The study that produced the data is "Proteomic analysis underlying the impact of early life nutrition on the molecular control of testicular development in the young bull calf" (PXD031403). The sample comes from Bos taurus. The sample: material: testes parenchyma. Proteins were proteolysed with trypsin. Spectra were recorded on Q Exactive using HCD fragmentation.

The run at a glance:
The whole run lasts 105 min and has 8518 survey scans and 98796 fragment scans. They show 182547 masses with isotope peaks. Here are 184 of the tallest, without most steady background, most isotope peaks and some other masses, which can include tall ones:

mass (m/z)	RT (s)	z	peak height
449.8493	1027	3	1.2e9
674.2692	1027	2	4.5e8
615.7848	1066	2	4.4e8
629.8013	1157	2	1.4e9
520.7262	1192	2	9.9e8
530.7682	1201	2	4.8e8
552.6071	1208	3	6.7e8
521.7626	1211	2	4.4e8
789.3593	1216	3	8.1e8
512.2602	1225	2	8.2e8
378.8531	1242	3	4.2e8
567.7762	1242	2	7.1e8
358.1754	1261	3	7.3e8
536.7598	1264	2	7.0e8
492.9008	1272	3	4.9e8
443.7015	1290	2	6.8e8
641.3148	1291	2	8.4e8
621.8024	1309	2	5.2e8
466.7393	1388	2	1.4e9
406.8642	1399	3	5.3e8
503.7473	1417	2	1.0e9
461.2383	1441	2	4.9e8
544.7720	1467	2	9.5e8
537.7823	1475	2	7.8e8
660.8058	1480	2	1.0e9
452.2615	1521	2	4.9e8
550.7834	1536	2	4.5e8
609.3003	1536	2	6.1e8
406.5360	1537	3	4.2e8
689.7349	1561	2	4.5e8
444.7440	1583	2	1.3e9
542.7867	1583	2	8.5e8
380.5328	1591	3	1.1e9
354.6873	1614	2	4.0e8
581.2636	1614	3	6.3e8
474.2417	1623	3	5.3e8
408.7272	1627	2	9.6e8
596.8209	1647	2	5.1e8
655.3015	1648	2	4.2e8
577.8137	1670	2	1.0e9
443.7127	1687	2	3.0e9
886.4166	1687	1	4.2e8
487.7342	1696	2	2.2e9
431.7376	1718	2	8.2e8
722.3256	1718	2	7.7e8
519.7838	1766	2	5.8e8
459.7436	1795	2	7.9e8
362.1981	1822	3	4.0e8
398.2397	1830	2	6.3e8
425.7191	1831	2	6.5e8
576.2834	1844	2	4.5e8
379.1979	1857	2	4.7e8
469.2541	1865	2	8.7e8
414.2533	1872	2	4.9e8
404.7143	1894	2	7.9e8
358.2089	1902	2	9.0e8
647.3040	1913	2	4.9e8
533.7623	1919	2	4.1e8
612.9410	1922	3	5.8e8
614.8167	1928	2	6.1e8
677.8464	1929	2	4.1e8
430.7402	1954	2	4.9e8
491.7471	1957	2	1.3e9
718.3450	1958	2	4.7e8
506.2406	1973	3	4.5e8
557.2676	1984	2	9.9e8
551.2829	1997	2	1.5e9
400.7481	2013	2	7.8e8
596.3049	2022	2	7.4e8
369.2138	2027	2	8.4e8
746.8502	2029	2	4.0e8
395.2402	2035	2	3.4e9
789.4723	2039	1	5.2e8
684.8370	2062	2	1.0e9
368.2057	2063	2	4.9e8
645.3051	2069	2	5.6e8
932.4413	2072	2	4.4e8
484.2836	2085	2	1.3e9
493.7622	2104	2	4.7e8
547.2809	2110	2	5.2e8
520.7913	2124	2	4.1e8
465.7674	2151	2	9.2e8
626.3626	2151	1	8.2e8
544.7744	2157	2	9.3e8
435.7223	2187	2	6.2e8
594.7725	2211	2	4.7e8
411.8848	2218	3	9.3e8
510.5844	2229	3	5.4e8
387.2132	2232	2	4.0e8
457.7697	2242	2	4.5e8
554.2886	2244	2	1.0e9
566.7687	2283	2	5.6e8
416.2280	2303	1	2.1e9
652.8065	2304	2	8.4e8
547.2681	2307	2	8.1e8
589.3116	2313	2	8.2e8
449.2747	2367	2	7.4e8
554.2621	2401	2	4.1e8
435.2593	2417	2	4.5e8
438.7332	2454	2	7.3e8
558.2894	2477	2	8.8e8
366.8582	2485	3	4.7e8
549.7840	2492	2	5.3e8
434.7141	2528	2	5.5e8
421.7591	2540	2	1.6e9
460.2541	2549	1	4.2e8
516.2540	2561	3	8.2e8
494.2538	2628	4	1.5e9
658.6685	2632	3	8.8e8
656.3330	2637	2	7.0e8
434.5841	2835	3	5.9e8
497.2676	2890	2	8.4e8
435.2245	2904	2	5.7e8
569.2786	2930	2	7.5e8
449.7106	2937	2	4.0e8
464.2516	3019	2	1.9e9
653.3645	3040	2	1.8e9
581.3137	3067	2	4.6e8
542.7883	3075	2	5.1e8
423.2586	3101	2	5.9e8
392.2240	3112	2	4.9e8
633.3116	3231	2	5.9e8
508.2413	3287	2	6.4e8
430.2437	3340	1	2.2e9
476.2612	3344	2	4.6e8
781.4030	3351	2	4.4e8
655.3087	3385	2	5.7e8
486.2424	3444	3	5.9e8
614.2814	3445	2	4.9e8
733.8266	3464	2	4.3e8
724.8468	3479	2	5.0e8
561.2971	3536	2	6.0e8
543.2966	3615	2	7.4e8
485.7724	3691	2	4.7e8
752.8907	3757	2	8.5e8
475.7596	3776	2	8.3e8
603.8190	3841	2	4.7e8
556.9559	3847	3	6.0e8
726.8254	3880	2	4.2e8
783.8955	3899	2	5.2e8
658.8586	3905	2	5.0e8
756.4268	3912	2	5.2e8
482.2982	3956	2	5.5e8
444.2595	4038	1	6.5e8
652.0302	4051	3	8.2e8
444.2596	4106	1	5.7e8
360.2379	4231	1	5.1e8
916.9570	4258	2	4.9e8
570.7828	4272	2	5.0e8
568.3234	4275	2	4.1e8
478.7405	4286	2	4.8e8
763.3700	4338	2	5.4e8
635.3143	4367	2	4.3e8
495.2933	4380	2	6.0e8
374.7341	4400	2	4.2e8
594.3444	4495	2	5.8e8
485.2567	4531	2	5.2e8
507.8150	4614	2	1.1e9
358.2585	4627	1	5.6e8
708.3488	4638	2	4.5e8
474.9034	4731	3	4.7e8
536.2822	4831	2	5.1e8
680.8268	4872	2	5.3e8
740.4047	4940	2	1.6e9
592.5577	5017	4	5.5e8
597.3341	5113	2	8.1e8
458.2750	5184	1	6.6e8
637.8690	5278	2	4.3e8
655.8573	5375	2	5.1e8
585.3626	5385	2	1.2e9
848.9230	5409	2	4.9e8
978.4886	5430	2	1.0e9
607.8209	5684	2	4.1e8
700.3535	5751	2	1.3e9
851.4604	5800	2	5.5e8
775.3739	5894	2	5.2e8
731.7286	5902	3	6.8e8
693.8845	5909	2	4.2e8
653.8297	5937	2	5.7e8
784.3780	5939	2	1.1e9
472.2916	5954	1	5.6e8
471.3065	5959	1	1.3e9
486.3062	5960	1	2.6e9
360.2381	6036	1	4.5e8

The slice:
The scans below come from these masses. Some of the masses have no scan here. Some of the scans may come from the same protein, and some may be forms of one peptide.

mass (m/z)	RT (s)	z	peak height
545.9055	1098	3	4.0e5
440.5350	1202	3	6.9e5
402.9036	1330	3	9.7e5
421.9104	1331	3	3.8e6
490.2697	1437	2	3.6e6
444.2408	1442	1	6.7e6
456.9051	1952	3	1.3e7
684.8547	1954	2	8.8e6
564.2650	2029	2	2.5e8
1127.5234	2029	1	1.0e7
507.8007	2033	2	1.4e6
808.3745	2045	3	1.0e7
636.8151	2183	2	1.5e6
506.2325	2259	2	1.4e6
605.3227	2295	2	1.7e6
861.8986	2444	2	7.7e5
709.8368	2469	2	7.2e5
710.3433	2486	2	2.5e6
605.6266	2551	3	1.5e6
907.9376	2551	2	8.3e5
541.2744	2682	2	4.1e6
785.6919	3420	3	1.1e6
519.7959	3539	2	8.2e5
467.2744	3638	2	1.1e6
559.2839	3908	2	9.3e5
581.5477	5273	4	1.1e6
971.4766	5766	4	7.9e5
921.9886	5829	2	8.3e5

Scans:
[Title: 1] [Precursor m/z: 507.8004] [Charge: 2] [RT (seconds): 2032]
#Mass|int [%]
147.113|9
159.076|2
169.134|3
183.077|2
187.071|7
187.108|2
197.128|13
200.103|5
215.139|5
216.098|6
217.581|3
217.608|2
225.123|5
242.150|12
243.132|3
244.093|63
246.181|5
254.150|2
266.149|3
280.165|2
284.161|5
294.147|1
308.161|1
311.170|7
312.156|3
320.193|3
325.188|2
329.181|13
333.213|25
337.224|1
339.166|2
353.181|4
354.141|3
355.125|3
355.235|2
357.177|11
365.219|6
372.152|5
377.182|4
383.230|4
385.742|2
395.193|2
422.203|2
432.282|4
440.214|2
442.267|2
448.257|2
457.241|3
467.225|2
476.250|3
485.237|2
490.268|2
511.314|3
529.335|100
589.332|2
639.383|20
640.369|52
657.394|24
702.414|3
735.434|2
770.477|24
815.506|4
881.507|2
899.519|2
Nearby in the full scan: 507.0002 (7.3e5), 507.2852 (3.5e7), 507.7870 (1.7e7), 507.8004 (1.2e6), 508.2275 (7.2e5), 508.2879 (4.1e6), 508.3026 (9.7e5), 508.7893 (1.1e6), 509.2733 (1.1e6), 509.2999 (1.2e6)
Peptide call: AQLLVNTQK - 0.85
From: Origin recognition complex subunit 2 (ORC2, A6QNM3)
Fragment ions: 147.113: y1; 183.077: b2-17; 200.103: b2; 490.268: y4; 589.332: y5; 639.383: b6; 702.414: y6; 815.506: y7
Probably mixed in: GGEIQPVSVK, 2+, precursor 507.28. Ions: 244.093: b3; 246.181: y2; 333.213: y3; 357.177: b4; 432.282: y4; 485.237: b5; 529.335: y5; 657.394: y6; 770.477: y7; 899.519: y8

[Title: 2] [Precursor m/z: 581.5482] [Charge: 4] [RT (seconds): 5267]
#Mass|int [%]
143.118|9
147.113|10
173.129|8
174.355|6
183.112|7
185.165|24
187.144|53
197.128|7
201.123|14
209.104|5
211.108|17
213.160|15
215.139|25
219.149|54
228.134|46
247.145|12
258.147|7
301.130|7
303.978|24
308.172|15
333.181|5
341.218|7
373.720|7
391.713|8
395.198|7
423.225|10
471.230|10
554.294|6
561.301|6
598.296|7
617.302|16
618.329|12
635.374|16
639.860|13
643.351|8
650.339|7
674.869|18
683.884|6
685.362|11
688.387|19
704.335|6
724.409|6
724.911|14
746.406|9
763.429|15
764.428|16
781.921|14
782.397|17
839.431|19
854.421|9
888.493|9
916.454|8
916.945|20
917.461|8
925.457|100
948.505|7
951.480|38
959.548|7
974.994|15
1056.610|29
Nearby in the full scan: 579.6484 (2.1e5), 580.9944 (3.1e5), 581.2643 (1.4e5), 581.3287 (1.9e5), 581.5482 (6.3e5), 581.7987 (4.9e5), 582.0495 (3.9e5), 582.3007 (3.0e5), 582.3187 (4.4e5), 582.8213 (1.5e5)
Peptide call: VQFVGDDDVLNHILDREGGPK - 0.99
From: Origin recognition complex subunit 2 (ORC2, A6QNM3)
Fragment ions: 147.113: y1; 211.108: b2-17; 228.134: b2; 561.301: y10^2; 598.296: y16^3; 617.302: y17^3; 618.329: y11^2; 643.351: y6; 650.339: y18^3; 674.869: y12^2; 724.409: y13^2; 781.921: y14^2; 839.431: y15^2; 854.421: y8-17; 916.454: y17-18^2; 916.945: y17-17^2; 925.457: y17^2; 974.994: y18^2

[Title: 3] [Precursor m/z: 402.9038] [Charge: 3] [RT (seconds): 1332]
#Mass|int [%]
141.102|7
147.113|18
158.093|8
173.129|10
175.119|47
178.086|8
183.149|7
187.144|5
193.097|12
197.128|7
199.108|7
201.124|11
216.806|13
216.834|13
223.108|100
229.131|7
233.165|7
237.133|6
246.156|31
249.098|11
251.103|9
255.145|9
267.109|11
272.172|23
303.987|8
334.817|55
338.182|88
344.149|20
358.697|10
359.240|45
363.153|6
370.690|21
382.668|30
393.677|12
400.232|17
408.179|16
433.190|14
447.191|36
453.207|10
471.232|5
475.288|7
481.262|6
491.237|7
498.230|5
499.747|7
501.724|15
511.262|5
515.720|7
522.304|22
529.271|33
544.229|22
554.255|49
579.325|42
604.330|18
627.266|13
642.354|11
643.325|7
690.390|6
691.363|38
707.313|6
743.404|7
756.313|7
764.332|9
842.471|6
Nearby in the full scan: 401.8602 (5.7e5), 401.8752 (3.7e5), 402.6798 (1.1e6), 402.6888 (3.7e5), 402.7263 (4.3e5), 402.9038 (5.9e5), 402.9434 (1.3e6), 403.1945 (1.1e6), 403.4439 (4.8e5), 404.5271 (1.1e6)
Peptide call: VKHVTLEQPR - 0.99
From: Beta-2-microglobulin (B2M, P01888)
Fragment ions: 158.093: y1-17; 175.119: y1; 255.145: y2-17; 272.172: y2; 400.232: y3; 481.262: y8-18^2; 511.262: y4-18; 529.271: y4; 642.354: y5; 743.404: y6; 842.471: y7
Probably mixed in: HEERPDEHGYIAR, 4+, precursor 402.94. Ions: 246.156: y2; 267.109: b2; 359.240: y3; 522.304: y4; 579.325: y5; 764.332: b6

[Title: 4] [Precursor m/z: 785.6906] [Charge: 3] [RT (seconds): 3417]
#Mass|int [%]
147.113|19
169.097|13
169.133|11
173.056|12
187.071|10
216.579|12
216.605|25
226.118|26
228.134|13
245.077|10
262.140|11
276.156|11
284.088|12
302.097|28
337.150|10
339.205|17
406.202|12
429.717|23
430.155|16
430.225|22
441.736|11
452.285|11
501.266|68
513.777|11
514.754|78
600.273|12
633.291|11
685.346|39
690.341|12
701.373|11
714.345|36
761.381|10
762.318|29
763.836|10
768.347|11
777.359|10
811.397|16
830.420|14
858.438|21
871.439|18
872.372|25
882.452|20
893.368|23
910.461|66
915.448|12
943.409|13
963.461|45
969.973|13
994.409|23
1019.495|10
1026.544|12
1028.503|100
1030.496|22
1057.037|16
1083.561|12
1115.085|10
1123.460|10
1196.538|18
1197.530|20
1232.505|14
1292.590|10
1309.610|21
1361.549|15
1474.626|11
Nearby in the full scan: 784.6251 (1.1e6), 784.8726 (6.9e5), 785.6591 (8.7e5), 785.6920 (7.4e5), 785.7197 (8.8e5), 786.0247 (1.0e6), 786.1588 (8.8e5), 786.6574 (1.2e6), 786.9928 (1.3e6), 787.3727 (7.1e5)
Peptide call: DGEQPQILLEDSSAGDDSVHDK - 0.99
From: Ubiquitin carboxyl-terminal hydrolase 47 (USP47, A0A3Q1NK97)
Fragment ions: 147.113: y1; 173.056: b2; 262.140: y2; 284.088: b3-18; 302.097: b3; 430.155: b4; 768.347: b7; 872.372: y8; 943.409: y9; 963.461: y18^2; 1232.505: y12; 1361.549: y13; 1474.626: y14
Probably mixed in: VVDREDPVPAASPVTHAGASVGPVETVPQEK, 4+, precursor 785.41. Ions: 276.156: y2; 501.266: y4; 714.345: b6; 811.397: b7; 830.420: y7; 910.461: b8; 1026.544: y9; 1083.561: y10

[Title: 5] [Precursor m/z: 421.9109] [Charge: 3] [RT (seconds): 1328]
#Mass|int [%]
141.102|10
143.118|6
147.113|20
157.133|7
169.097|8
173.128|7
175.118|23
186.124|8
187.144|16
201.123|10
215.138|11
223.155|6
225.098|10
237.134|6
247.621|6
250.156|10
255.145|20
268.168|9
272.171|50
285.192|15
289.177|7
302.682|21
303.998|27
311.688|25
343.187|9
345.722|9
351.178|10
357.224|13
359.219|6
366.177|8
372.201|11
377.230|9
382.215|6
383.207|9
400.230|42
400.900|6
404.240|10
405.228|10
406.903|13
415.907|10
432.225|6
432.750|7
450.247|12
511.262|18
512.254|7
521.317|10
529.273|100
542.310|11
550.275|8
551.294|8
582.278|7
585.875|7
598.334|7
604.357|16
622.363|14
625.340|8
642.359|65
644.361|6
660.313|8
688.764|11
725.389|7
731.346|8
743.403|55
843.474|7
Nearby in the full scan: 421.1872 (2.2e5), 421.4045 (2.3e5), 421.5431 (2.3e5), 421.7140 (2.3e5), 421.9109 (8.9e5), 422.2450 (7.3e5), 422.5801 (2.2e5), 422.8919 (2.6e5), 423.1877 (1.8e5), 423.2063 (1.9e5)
Relative to scan 3, this peptide measures about 57.02 Da heavier. Shared peaks include that scan's y1, y2, y3, y4, y5 and y6.
Peptide call: VK[Carbamidomethyl]HVTLEQPR - 0.70
From: Beta-2-microglobulin (B2M, P01888), if the peptide is right
Fragment ions: 173.128: VT-28 internal; 175.118: y1; 187.144: TL-28 internal; 201.123: VT internal; 215.138: TL internal; 237.134: HV internal; 255.145: y2-17; 268.168: b2-17; 272.171: y2; 285.192: b2; 302.682: b5-18^2; 311.688: b5^2; 359.219: b6-18^2; 372.201: y6^2; 383.207: y3-17; 400.230: y3; 404.240: b3-18; 405.228: b3-17; 415.907: p-18^3; 432.750: b7^2; 511.262: y4-18; 521.317: b4; 529.273: y4; 604.357: b5-18; 622.363: b5; 642.359: y5; 725.389: y6-18; 743.403: y6

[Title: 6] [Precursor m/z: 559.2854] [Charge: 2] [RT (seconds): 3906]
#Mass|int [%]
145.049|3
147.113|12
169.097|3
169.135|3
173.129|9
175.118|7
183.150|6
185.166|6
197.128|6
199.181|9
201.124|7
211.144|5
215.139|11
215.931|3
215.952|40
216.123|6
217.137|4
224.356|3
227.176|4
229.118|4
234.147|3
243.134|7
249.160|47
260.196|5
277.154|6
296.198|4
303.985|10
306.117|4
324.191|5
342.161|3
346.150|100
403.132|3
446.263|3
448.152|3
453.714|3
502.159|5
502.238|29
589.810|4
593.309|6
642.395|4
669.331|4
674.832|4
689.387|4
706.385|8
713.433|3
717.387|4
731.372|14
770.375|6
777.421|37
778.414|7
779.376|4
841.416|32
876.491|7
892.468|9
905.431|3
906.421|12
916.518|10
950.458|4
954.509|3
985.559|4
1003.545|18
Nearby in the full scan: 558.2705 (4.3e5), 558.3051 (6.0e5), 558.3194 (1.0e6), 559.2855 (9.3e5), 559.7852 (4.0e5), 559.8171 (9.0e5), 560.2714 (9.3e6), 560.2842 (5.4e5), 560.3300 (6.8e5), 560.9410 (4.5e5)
Peptide call: YIATDFM[Oxidation]LK - 0.99
From: Nardilysin (NRDC, A0A3Q1LY70)
Fragment ions: 147.113: y1; 249.160: a2; 260.196: y2; 277.154: b2; 669.331: y5; 770.375: y6; 841.416: y7; 954.509: y8

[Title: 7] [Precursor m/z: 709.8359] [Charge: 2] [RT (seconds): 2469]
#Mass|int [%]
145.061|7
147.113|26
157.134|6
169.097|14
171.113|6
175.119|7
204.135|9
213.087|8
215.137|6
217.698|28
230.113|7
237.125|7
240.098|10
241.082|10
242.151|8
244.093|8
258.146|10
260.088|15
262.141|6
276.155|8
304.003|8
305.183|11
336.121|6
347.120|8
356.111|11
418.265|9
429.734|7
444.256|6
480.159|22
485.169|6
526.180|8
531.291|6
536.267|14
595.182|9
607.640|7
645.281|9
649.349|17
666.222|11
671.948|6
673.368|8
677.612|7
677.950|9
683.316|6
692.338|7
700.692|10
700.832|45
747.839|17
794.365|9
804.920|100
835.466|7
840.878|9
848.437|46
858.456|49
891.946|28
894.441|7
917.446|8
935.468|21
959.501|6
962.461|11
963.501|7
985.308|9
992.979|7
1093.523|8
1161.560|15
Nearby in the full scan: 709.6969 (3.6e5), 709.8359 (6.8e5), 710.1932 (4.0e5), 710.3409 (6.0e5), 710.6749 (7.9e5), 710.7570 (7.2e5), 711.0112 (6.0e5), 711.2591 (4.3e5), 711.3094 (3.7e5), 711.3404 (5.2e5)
Peptide call: QEDSTPDEVLTGK - 0.99
From: Zinc finger FYVE domain-containing protein (ZFYVE9, F1MKY4)
Fragment ions: 147.113: y1; 204.135: y2; 230.113: a2; 240.098: b2-18; 241.082: b2-17; 305.183: y3; 356.111: b3-17; 418.265: y4; 429.734: y8^2; 700.832: p-18^2; 858.456: y8; 959.501: y9; 1161.560: y11

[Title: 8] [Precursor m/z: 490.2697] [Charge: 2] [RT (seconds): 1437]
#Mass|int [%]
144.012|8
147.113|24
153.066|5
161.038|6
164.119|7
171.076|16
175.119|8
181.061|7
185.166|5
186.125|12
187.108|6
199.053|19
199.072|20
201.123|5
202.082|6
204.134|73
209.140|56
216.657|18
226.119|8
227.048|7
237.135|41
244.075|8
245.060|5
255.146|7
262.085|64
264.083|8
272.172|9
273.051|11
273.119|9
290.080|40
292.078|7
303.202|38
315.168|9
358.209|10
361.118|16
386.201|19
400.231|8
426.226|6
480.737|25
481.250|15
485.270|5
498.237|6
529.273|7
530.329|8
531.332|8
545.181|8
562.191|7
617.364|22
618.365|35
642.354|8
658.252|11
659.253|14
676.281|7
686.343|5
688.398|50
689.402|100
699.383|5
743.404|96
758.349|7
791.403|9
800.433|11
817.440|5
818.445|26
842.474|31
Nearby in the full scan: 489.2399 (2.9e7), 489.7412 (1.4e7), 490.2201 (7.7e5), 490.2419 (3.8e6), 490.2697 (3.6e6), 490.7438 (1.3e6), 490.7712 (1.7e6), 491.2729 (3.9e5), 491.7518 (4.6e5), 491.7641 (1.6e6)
Relative to scan 3, the neutral mass is about 227.16 Da lighter. The peaks in common include scan 3's y1, y2, y3, y4, y5, y6 and y7.
Peptide call: HVTLEQPR - 0.99
From: Beta-2-microglobulin (B2M, P01888)
Fragment ions: 175.119: y1; 209.140: a2; 237.135: b2; 255.146: y2-17; 272.172: y2; 400.231: y3; 529.273: y4; 642.354: y5; 743.404: y6; 842.474: y7
Probably mixed in: C[Carbamidomethyl]EASNIVGK, 2+, precursor 489.24. Ions: 147.113: y1; 204.134: y2; 290.080: b2; 303.202: y3; 361.118: b3; 530.329: y5; 562.191: b5; 617.364: y6; 688.398: y7; 817.440: y8

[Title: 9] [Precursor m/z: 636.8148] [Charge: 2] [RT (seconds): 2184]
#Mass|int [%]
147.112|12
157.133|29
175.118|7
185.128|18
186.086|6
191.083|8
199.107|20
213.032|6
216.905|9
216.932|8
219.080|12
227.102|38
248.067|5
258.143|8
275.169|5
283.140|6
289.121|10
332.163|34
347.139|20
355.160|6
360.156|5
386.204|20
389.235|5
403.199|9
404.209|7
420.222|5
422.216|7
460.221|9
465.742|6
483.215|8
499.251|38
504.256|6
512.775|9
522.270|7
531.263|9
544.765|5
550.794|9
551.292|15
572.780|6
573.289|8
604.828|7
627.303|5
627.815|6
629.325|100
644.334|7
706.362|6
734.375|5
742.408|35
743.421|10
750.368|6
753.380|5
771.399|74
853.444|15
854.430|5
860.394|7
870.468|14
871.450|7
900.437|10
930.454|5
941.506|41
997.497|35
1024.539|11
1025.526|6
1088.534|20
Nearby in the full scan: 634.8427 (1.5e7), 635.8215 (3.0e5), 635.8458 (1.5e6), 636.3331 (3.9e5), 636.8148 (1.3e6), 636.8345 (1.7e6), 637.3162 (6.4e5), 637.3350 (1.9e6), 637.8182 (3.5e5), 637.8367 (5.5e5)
Peptide call: AGFPEPTNNTPK - 0.99
From: Double-stranded RNA-binding protein Staufen homolog 2 (STAU2, A0A3Q1M011)
Fragment ions: 147.112: y1; 386.204: y7^2; 499.251: y9^2; 572.780: y10^2; 573.289: y5; 627.815: p-18^2; 753.380: y7-18; 771.399: y7; 900.437: y8; 997.497: y9
Probably mixed in: AIM[Oxidation]AQLPQEQK, 2+, precursor 636.83. Ions: 185.128: b2; 275.169: y2; 332.163: b3; 403.199: b4; 629.325: y5; 742.408: y6; 870.468: y7; 941.506: y8; 1088.534: y9

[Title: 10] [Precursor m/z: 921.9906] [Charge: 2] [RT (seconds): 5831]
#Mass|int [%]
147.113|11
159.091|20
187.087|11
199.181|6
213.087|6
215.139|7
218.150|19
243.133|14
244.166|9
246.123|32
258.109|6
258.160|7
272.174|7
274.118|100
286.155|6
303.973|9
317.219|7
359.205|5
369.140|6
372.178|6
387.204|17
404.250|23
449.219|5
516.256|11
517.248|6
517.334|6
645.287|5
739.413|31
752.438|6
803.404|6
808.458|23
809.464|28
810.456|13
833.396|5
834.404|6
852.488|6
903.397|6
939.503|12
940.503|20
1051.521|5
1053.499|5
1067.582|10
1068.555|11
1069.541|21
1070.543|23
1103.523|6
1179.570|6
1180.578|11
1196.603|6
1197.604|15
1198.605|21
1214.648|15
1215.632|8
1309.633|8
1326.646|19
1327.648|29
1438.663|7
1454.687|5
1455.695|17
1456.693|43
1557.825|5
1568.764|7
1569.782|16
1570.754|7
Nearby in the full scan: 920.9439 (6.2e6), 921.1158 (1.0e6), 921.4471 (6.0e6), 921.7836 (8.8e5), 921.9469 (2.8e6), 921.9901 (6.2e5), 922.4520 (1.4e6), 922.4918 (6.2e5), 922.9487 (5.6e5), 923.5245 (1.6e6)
Peptide call: WVTEIFSQIPNNGLPK - 0.99
From: Nardilysin (NRDC, A0A3Q1LY70)
Fragment ions: 147.113: y1; 159.091: imm(W); 244.166: y2; 258.160: a2; 286.155: b2; 359.205: a3; 387.204: b3; 739.413: y7; 852.488: y8; 1067.582: y10; 1214.648: y11; 1557.825: y14

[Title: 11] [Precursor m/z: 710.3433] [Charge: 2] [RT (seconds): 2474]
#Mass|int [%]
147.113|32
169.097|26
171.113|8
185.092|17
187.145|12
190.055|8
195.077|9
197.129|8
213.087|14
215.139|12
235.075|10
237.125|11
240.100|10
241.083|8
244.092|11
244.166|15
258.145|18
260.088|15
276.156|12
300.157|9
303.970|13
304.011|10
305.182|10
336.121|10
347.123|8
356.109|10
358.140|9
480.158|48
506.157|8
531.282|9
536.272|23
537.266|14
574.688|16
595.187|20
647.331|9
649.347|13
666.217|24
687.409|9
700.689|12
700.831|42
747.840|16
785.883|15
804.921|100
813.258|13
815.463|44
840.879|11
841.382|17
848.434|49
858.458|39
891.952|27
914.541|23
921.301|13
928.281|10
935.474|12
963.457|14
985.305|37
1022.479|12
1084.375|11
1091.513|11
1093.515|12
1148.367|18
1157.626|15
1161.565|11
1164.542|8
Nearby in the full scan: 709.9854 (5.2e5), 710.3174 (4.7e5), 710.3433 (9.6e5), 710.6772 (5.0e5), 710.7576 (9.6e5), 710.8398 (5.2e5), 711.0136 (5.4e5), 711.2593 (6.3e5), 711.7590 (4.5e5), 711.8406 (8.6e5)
Peptide call: QEDSTPDEVLTGK selected as M+1 - 0.45
From: Zinc finger FYVE domain-containing protein (ZFYVE9, F1MKY4), if the peptide is right
Fragment ions: 147.113: y1; 240.100: b2-18; 241.083: b2-17; 305.182: y3; 356.109: b3-17; 700.831: p-18^2; 858.458: y8; 1161.565: y11

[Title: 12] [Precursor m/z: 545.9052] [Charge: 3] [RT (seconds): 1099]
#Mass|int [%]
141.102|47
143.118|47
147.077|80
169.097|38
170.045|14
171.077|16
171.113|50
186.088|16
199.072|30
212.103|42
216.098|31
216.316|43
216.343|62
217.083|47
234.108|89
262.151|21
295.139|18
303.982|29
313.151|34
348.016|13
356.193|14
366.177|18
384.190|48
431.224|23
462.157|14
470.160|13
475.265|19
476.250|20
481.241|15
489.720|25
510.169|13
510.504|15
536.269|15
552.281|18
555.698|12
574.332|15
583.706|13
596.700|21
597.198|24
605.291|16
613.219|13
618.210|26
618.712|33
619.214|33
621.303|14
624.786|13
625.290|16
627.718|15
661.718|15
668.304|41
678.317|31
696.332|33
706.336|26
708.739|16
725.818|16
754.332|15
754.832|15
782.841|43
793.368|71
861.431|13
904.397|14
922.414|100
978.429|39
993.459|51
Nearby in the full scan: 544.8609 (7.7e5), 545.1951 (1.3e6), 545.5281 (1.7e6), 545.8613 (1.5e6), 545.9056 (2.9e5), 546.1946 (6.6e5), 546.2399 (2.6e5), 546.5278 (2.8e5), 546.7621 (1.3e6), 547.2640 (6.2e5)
Peptide call: AGGDSGNVGDDC[Carbamidomethyl]ERVK - 0.90
From: Ubiquitin carboxyl-terminal hydrolase 47 (USP47, A0A3Q1NK97)
Fragment ions: 186.088: b3; 489.720: y8^2; 624.786: y11^2; 625.290: y11^2 iso1; 668.304: y12^2; 725.818: y13^2; 754.332: y14^2; 754.832: y14^2 iso1; 782.841: y15^2; 904.397: y7-17; 978.429: y8
Probably mixed in: VAESTEDVSR, 2+, precursor 546.76. Ions: 171.113: b2; 262.151: y2; 476.250: y4; 605.291: y5; 706.336: y6; 793.368: y7; 922.414: y8

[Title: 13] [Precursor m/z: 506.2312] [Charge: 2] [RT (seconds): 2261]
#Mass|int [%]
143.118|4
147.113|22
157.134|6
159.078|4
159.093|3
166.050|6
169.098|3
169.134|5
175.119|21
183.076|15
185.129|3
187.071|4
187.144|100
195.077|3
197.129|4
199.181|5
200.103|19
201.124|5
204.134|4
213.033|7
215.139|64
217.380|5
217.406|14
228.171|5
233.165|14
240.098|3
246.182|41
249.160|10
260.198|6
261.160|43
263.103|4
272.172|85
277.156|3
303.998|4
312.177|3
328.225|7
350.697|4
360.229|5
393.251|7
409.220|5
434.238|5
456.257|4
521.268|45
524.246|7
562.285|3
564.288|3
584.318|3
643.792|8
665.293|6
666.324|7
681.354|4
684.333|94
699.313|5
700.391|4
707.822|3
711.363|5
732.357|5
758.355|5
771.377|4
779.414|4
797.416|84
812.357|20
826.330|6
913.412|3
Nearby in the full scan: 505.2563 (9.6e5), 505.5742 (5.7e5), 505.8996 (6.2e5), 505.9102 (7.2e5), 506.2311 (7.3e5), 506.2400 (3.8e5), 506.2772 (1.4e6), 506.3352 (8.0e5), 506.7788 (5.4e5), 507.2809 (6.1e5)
Peptide call: AQFDYDPR - 0.95
From: 55 kDa erythrocyte membrane protein (MPP1, Q17QN6)
Fragment ions: 175.119: y1; 183.076: b2-17; 200.103: b2; 272.172: y2; 665.293: y5; 812.357: y6

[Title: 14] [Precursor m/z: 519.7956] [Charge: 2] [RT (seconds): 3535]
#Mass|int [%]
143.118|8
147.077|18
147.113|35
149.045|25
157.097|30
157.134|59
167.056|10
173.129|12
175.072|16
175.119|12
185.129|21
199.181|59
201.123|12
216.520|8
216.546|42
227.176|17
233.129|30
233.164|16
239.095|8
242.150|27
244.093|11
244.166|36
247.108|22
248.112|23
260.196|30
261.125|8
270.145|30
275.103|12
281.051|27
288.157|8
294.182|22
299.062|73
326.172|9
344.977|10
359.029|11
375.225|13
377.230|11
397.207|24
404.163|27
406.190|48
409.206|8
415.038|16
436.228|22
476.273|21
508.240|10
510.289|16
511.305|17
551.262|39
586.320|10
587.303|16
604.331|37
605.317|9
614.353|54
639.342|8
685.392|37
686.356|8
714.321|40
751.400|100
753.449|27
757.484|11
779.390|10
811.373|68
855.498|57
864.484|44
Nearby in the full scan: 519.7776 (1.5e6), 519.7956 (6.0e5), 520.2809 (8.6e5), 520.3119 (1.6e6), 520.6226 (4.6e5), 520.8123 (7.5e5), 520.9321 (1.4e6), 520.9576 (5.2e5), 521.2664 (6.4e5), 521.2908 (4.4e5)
Peptide call: GVEPDIAIPK - 0.90
From: Coiled-coil domain-containing protein 137 (CCDC137, Q17QR4)
Fragment ions: 147.113: y1; 157.097: b2; 244.166: y2; 377.230: y7^2; 753.449: y7; 864.484: y8-18

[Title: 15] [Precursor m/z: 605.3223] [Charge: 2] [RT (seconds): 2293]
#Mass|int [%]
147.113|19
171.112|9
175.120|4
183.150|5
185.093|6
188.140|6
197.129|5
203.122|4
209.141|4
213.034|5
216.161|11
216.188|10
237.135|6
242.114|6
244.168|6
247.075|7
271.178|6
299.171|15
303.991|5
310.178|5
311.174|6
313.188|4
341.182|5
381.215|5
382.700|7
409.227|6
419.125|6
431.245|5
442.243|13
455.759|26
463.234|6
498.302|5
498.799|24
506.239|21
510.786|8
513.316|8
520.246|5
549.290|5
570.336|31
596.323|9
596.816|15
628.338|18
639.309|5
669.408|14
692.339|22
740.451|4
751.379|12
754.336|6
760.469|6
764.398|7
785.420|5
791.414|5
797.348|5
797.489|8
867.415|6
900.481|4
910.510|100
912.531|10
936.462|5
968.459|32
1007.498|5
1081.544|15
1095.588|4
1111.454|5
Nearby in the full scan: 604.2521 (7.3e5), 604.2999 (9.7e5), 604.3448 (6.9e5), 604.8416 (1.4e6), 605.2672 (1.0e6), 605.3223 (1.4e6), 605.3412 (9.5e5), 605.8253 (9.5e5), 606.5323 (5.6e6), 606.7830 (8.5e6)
Peptide call: KLTLDEEAYK - 0.99
From: Protein HTATIP2 (HTATIP2, A0AAA9SZM8)
Fragment ions: 147.113: y1; 310.178: y2; 381.215: y3; 596.323: p-18^2; 596.816: p-17^2; 639.309: y5; 754.336: y6; 867.415: y7; 900.481: b8; 968.459: y8; 1081.544: y9

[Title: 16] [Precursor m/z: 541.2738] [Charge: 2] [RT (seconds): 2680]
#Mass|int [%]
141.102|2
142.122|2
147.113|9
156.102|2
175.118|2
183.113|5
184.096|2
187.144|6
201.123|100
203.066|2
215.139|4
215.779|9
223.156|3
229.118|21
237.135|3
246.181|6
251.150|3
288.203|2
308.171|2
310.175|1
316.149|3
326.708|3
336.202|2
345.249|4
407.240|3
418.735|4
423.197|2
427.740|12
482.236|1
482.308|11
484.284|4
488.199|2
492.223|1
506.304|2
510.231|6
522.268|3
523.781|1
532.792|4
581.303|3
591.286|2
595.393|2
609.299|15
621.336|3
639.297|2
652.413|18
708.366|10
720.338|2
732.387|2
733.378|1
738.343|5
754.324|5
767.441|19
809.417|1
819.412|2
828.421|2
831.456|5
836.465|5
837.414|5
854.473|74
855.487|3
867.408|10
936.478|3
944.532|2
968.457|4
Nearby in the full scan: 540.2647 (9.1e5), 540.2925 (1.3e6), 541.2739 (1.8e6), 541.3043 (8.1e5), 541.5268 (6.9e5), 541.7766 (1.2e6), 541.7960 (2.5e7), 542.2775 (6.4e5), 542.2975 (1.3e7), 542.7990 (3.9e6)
Relative to scan 15, this peptide measures about 128.10 Da lighter. The peaks in common include scan 15's y1, y2, y5, y6, y7 and y8.
Peptide call: LTLDEEAYK - 0.90
From: Protein HTATIP2 (HTATIP2, A0AAA9SZM8)
Fragment ions: 147.113: y1; 187.144: a2; 215.139: b2; 310.175: y2; 639.297: y5; 754.324: y6; 867.408: y7; 968.457: y8
Probably mixed in: DLSDGIHVVK, 2+, precursor 541.80. Ions: 229.118: b2; 246.181: y2; 316.149: b3; 345.249: y3; 482.308: y4; 488.199: b5; 595.393: y5; 652.413: y6; 738.343: b7; 767.441: y7; 837.414: b8; 854.473: y8; 936.478: b9

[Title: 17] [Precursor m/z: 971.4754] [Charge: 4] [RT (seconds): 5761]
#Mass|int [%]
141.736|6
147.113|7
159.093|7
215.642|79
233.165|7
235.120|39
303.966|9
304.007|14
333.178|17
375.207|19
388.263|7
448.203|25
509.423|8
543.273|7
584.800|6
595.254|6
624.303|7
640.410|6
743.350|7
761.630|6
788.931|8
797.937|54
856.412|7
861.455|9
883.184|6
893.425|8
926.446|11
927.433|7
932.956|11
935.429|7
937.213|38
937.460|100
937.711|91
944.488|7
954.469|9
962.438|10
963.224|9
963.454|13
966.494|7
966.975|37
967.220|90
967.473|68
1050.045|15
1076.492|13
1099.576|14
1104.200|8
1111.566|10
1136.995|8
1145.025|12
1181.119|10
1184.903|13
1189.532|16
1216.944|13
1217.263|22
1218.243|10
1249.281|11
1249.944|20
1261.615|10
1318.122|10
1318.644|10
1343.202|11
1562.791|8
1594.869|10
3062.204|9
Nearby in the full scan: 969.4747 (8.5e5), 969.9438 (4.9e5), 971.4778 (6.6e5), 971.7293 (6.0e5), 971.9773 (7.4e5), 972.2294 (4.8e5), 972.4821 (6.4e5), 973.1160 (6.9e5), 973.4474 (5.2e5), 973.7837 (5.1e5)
Peptide call: HPPEDGKPNYLNC[Carbamidomethyl]YVYGFHPPQIEIDLLKN[Deamidated]GEK - 0.90
From: Beta-2-microglobulin (B2M, P01888)
Fragment ions: 147.113: y1; 235.120: b2; 333.178: y3; 448.203: y4; 624.303: PPEDGK internal; 743.350: b7-18; 788.931: y14-18^2; 797.937: y14^2; 937.213: y32^4; 937.460: y32^4 iso1; 937.711: y32^4 iso2; 966.975: p-18^4; 967.220: p-17^4; 967.473: p-17^4 iso1; 1050.045: y18^2; 1076.492: b18^2; 1099.576: y19^2; 1145.025: b19^2; 1181.119: y20^2; 1216.944: y31^3; 1249.281: y32^3; 1594.869: y14

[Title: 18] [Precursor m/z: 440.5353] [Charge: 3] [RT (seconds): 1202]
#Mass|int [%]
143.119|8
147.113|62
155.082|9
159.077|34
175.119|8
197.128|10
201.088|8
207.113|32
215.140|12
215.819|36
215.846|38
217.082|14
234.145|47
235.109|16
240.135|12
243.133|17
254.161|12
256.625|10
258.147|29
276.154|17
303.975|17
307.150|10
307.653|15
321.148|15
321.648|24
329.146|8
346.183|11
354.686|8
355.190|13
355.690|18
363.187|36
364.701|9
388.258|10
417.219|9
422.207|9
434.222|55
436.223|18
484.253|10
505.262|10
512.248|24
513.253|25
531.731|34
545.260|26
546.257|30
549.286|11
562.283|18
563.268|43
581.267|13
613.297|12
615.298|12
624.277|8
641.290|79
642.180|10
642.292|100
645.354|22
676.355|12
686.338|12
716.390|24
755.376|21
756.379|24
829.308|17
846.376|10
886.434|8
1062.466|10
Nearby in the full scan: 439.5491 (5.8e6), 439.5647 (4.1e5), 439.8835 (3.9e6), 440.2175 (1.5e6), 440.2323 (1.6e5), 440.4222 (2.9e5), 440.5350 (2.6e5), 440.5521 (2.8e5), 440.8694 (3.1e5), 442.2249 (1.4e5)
Peptide call: SAVSEC[Carbamidomethyl]HLSDSK - 0.99
From: Family with sequence similarity 135 member A (FAM135A, A0AAA9S7A0)
Fragment ions: 147.113: y1; 159.077: b2; 234.145: y2; 240.135: b3-18; 258.147: b3; 531.731: y9^2; 549.286: y5; 581.267: y10^2; 686.338: y6; 846.376: y7; 1062.466: y9

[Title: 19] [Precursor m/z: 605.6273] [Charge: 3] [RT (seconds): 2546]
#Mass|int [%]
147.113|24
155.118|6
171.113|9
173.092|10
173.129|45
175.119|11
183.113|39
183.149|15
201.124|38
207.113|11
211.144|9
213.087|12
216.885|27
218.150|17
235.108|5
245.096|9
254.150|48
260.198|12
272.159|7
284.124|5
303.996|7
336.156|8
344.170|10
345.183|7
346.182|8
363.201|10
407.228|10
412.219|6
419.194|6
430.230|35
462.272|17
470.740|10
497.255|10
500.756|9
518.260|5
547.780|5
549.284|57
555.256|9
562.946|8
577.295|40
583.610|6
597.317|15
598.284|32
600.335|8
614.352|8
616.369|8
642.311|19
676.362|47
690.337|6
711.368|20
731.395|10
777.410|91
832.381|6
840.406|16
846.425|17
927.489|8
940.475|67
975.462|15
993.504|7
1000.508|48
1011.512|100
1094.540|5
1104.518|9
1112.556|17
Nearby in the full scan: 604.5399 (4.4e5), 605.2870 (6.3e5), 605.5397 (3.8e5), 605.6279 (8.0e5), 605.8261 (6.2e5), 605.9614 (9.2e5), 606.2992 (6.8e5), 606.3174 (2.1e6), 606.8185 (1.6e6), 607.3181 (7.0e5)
Peptide call: KPENELEEDDQEVLK - 0.90
From: Origin recognition complex subunit 2 (ORC2, A6QNM3)
Fragment ions: 147.113: y1; 260.198: y2; 598.284: b5; 616.369: y5; 711.368: b6; 731.395: y6; 840.406: b7; 846.425: y7; 975.462: y8; 1104.518: y9
Probably mixed in: VTAYTVDVTSR, 2+, precursor 606.32. Ions: 175.119: y1; 201.124: b2; 272.159: b3; 363.201: y3; 577.295: y5; 676.362: y6; 777.410: y7; 940.475: y8; 1011.512: y9; 1112.556: y10

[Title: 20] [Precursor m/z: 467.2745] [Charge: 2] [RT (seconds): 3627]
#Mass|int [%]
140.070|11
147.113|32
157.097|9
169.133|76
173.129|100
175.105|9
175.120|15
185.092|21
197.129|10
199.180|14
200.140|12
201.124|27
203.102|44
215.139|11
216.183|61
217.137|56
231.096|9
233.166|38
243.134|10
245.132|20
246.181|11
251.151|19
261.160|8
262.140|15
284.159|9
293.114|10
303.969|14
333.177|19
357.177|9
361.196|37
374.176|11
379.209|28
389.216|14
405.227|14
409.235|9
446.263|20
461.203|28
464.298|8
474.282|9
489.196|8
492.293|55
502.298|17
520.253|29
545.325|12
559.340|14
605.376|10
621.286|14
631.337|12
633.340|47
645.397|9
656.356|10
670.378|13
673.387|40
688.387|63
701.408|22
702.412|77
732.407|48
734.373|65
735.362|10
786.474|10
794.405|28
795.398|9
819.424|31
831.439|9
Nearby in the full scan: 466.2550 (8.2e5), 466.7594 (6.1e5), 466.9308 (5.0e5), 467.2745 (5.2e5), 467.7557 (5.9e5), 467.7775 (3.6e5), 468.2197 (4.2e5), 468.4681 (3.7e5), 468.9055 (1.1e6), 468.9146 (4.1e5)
Peptide call: FLQDLVAK - 0.90
From: Uncharacterized protein (A0AAA9RU60)
Fragment ions: 147.113: y1; 200.140: y2-18; 201.124: y2-17; 233.166: a2; 261.160: b2; 389.216: b3; 545.325: y5; 656.356: y6-17; 673.387: y6; 786.474: y7
Probably mixed in: LMEILADK, 2+, precursor 466.76. Ions: 245.132: b2; 262.140: y2; 333.177: y3; 374.176: b3; 446.263: y4; 559.340: y5; 688.387: y6; 819.424: y7

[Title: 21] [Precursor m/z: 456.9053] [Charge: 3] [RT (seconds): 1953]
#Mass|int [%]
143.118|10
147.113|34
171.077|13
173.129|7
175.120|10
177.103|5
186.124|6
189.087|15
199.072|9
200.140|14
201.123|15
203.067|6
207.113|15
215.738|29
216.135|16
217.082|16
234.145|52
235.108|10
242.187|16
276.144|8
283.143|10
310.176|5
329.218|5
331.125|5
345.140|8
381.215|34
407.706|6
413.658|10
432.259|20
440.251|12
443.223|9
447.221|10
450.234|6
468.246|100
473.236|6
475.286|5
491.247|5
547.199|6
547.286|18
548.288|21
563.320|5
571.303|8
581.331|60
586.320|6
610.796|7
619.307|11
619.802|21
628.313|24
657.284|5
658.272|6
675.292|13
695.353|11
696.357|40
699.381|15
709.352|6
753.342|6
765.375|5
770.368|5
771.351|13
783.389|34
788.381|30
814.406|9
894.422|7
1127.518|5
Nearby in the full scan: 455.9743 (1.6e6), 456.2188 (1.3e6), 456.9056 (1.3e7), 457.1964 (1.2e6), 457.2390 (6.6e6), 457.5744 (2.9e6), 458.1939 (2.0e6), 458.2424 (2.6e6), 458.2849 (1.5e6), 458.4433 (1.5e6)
Peptide call: IKSEQSDLSFSK - 0.99
From: Beta-2-microglobulin (B2M, P01888)
Fragment ions: 147.113: y1; 173.129: LS-28 internal; 189.087: SE-28 internal; 199.072: SE-18 internal; 201.123: LS internal; 203.067: SD internal; 207.113: SF-28 internal; 216.135: y2-18; 217.082: SE internal; 234.145: y2; 235.108: SF internal; 242.187: b2; 329.218: b3; 331.125: QSD internal; 345.140: SEQ internal; 381.215: y3; 440.251: b4-18; 447.221: y8-18^2; 450.234: y4-18; 468.246: y4; 473.236: KSEQ internal; 563.320: y5-18; 581.331: y5; 586.320: b5; 619.307: y11-18^2; 619.802: y11-17^2; 628.313: y11^2; 696.357: y6; 765.375: y7-18; 770.368: b7-18; 771.351: b7-17; 783.389: y7; 788.381: b7; 894.422: y8-17; 1127.518: y10

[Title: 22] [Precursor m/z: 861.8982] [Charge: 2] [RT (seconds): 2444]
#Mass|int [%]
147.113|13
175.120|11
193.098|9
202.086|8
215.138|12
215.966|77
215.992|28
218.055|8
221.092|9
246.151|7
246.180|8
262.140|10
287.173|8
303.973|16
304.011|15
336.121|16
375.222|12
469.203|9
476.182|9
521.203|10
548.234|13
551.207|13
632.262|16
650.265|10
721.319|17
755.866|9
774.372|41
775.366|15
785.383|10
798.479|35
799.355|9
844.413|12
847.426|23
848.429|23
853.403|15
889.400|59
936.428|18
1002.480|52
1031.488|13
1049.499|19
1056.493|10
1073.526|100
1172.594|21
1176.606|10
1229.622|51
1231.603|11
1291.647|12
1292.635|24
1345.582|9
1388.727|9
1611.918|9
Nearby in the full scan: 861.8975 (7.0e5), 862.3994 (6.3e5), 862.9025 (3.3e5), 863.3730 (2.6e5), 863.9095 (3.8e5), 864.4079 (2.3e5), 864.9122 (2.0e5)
Peptide call: GYDSAGVAIDGNNNEVK - 0.99
From: Glutamine--fructose-6-phosphate aminotransferase [isomerizing] 2 (GFPT2, Q08DQ2)
Fragment ions: 147.113: y1; 193.098: a2; 221.092: b2; 246.180: y2; 336.121: b3; 375.222: y3; 476.182: b5-18; 551.207: b6; 632.262: b7-18; 650.265: b7; 721.319: b8; 774.372: y7; 853.403: p-17^2; 889.400: y8; 1002.480: y9; 1056.493: y10-17; 1073.526: y10; 1172.594: y11; 1229.622: y12

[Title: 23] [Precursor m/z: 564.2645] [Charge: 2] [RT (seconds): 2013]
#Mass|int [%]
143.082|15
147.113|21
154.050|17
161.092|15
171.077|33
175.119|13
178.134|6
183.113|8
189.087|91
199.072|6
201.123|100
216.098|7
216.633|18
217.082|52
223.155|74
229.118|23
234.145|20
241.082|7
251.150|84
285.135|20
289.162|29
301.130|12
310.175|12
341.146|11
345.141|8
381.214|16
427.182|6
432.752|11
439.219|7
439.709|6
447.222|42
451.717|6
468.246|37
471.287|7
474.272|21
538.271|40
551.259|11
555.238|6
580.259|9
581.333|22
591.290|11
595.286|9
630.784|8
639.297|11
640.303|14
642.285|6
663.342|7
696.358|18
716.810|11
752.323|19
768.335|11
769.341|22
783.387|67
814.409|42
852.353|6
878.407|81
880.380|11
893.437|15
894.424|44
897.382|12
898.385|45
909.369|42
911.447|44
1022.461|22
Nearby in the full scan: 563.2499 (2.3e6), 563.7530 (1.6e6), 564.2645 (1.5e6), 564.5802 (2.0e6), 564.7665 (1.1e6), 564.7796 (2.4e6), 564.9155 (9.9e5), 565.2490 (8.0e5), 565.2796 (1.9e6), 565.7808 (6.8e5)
Compared with scan 21, the neutral mass is about 241.18 Da lighter. Shared peaks include scan 21's y1, y2, y3, y4, y5, y6 and y7. Shifted by that mass: that scan's b5 to 345.141 (b3 here).
Peptide call: SEQSDLSFSK - 0.99
From: Beta-2-microglobulin (B2M, P01888)
Fragment ions: 147.113: y1; 189.087: a2; 199.072: b2-18; 217.082: b2; 234.145: y2; 345.141: b3; 381.214: y3; 447.222: y8-18^2; 468.246: y4; 581.333: y5; 696.358: y6; 783.387: y7; 893.437: y8-18; 894.424: y8-17; 911.447: y8

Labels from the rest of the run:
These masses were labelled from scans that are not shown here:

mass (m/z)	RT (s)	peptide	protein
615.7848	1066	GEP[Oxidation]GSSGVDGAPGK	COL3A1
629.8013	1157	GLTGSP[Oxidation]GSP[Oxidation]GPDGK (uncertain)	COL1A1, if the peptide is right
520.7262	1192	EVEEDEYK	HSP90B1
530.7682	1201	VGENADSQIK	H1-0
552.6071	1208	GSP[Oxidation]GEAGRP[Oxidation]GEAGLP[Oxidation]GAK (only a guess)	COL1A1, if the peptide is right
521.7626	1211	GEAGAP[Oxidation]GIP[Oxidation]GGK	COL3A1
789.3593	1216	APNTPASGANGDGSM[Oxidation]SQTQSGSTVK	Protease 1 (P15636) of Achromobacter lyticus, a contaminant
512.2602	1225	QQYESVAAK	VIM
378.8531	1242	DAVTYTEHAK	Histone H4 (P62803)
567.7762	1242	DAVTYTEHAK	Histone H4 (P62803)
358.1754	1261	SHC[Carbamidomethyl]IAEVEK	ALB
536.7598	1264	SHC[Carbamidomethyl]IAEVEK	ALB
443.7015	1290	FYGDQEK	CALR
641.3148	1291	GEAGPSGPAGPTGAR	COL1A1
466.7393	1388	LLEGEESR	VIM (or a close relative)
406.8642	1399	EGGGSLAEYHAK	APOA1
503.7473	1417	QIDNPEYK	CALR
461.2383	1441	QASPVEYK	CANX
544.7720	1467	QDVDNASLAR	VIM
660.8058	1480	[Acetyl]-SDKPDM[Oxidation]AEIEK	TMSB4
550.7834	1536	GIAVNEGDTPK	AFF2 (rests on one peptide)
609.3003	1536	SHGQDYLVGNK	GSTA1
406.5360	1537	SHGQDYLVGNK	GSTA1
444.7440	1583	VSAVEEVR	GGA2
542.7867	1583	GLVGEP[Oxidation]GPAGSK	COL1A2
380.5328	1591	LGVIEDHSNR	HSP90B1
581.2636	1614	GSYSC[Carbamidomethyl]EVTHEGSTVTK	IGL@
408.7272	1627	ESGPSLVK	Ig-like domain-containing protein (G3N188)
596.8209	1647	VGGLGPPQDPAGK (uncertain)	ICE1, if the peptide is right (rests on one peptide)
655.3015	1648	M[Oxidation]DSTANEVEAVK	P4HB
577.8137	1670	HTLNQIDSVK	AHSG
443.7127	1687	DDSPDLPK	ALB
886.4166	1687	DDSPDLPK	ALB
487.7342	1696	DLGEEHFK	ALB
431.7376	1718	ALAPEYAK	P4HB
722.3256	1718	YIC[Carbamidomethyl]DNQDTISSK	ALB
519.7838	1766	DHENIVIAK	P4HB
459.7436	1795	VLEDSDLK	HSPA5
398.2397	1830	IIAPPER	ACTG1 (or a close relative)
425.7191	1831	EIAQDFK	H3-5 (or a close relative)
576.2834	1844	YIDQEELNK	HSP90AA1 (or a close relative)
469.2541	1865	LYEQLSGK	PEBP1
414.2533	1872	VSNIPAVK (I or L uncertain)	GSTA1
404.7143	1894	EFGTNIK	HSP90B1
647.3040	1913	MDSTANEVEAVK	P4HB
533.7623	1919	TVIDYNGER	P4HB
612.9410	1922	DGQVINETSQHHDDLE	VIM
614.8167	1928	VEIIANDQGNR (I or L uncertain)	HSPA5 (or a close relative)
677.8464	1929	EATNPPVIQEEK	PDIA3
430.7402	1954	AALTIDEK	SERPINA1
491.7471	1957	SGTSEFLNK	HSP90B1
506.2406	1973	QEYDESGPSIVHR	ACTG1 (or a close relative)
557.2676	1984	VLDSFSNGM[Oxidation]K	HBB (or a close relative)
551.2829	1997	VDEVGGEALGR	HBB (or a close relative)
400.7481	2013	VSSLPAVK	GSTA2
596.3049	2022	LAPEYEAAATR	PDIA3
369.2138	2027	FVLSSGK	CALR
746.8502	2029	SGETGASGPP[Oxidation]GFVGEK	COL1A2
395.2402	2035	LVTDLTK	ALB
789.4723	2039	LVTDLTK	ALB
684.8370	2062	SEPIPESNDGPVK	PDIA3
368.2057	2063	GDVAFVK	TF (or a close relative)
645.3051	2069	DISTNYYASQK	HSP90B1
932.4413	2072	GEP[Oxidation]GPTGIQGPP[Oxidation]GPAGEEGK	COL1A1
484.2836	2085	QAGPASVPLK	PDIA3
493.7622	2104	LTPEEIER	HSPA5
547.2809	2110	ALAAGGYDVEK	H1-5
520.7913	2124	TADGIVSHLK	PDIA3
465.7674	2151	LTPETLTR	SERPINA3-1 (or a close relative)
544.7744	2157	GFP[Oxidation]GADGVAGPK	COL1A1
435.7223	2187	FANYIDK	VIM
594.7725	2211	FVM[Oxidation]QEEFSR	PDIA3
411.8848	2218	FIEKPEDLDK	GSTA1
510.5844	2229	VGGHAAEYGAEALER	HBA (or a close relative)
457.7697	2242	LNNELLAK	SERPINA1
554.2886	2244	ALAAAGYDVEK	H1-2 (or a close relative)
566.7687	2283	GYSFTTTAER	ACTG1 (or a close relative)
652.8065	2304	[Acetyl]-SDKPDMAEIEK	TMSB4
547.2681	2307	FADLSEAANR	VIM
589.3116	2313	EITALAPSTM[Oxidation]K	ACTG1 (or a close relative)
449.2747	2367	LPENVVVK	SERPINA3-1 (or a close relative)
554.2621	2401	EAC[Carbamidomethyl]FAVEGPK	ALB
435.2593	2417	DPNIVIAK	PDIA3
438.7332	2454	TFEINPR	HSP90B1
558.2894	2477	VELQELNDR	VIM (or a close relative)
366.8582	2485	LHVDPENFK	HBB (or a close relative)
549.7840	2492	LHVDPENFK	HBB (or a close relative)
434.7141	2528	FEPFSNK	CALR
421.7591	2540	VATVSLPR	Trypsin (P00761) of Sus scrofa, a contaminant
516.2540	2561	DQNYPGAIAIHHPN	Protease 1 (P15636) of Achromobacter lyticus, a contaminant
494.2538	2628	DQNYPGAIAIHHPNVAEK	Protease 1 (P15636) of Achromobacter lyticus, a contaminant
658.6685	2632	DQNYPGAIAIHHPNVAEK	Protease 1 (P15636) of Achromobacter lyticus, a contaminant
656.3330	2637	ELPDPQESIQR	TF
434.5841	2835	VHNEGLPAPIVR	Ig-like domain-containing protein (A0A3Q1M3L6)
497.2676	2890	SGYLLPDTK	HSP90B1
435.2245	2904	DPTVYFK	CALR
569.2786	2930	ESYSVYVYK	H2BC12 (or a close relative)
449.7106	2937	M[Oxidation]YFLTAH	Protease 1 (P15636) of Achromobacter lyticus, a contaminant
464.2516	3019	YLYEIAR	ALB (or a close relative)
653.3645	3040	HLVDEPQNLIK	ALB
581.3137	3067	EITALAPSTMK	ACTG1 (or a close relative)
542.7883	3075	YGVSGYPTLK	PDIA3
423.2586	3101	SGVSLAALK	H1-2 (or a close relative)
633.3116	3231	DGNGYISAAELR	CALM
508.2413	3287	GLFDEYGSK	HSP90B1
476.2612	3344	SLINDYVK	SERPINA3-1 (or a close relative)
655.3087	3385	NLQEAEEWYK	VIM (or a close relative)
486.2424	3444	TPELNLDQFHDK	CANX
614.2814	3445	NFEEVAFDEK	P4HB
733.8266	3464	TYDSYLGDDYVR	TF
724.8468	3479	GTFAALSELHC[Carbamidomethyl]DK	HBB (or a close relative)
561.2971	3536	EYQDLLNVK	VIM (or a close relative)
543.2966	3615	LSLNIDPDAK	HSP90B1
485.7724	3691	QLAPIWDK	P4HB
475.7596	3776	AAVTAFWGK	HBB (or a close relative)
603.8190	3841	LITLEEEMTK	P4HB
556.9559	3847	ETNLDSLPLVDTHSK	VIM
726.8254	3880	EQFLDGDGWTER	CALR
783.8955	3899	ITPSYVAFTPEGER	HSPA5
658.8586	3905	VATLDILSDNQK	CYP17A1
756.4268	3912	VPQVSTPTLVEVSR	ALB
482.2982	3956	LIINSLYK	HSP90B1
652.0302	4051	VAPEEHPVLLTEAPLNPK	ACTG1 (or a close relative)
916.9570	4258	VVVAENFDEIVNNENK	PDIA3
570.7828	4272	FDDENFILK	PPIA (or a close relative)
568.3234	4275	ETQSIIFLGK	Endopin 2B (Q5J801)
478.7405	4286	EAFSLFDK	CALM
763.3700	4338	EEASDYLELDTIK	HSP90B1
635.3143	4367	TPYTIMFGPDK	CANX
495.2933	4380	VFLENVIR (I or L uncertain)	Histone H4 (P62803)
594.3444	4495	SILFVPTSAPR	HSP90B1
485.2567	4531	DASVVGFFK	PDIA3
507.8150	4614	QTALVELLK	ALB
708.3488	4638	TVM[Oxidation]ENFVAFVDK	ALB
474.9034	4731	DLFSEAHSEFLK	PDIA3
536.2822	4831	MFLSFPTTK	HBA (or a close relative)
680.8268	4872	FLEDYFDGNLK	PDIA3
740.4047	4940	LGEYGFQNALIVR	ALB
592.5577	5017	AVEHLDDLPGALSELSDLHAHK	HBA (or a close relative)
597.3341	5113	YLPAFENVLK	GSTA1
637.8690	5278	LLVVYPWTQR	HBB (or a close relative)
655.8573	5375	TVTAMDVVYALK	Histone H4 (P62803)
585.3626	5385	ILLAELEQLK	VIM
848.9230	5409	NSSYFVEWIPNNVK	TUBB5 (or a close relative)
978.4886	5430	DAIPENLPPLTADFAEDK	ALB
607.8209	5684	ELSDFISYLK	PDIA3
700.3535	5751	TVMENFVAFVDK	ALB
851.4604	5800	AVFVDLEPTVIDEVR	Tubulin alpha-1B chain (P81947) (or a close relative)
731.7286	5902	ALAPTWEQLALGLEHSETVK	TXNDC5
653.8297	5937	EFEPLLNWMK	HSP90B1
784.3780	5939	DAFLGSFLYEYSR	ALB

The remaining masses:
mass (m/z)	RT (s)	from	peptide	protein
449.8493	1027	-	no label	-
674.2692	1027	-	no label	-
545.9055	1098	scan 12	AGGDSGNVGDDC[Carbamidomethyl]ERVK	USP47
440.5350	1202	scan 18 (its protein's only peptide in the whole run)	SAVSEC[Carbamidomethyl]HLSDSK	FAM135A (rests on one peptide)
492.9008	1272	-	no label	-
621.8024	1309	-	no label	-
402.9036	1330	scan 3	VKHVTLEQPR	B2M
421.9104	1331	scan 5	VK[Carbamidomethyl]HVTLEQPR (uncertain)	B2M, if the peptide is right
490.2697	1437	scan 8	HVTLEQPR	B2M
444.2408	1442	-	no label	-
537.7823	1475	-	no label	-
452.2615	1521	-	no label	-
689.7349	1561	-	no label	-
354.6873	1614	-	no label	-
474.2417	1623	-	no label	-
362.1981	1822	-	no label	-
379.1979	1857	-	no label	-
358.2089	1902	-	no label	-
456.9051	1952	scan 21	IKSEQSDLSFSK	B2M
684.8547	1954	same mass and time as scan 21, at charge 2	IKSEQSDLSFSK	B2M
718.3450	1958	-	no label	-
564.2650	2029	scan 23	SEQSDLSFSK	B2M
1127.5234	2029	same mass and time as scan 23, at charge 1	SEQSDLSFSK	B2M
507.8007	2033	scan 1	AQLLVNTQK	ORC2
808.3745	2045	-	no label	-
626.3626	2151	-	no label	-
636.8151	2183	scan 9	AGFPEPTNNTPK	STAU2
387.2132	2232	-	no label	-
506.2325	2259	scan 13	AQFDYDPR	MPP1
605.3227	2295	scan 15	KLTLDEEAYK	HTATIP2
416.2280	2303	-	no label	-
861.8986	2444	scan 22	GYDSAGVAIDGNNNEVK	GFPT2
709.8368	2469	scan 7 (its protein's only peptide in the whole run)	QEDSTPDEVLTGK	ZFYVE9 (rests on one peptide)
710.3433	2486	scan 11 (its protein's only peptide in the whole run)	QEDSTPDEVLTGK selected as M+1 (only a guess)	ZFYVE9, if the peptide is right (rests on one peptide)
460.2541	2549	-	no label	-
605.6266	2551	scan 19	KPENELEEDDQEVLK	ORC2
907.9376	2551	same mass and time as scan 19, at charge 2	KPENELEEDDQEVLK	ORC2
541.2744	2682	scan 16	LTLDEEAYK	HTATIP2
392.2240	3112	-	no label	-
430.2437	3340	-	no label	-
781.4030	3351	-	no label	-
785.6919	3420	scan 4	DGEQPQILLEDSSAGDDSVHDK	USP47
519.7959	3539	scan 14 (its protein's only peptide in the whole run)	GVEPDIAIPK	CCDC137 (rests on one peptide)
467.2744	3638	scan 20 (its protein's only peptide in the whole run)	FLQDLVAK	Uncharacterized protein (A0AAA9RU60) (rests on one peptide)
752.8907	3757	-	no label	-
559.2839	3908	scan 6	YIATDFM[Oxidation]LK	NRDC
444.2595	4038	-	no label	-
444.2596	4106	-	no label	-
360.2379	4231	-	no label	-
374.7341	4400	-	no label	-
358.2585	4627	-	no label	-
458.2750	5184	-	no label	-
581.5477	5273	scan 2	VQFVGDDDVLNHILDREGGPK	ORC2
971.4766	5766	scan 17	HPPEDGKPNYLNC[Carbamidomethyl]YVYGFHPPQIEIDLLKN[Deamidated]GEK	B2M
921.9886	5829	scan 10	WVTEIFSQIPNNGLPK	NRDC
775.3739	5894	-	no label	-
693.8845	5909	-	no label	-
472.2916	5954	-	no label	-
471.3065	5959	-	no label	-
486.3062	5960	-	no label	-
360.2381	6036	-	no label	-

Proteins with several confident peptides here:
- Scans 1, 2 and 19: 3 peptides of Origin recognition complex subunit 2 (ORC2, A6QNM3). These scans cover residues 15-35, 41-49 and 53-67 of its 577 residues.
- Scans 3, 8, 17, 21 and 23: 5 peptides of Beta-2-microglobulin (B2M, P01888). These scans cover residues 33-77 and 101-110 of its 118 residues. Scan 5 may belong here too.
- Scans 4 and 12: 2 peptides of Ubiquitin carboxyl-terminal hydrolase 47 (USP47, A0A3Q1NK97). These scans cover residues 131-152 and 845-860 of its 1375 residues.
- Scans 6 and 10: 2 peptides of Nardilysin (NRDC, A0A3Q1LY70). These scans cover residues 475-490 and 742-750 of its 1231 residues.
- Scans 15 and 16: 2 peptides of Protein HTATIP2 (HTATIP2, A0AAA9SZM8). These scans cover residues 127-136 of its 315 residues.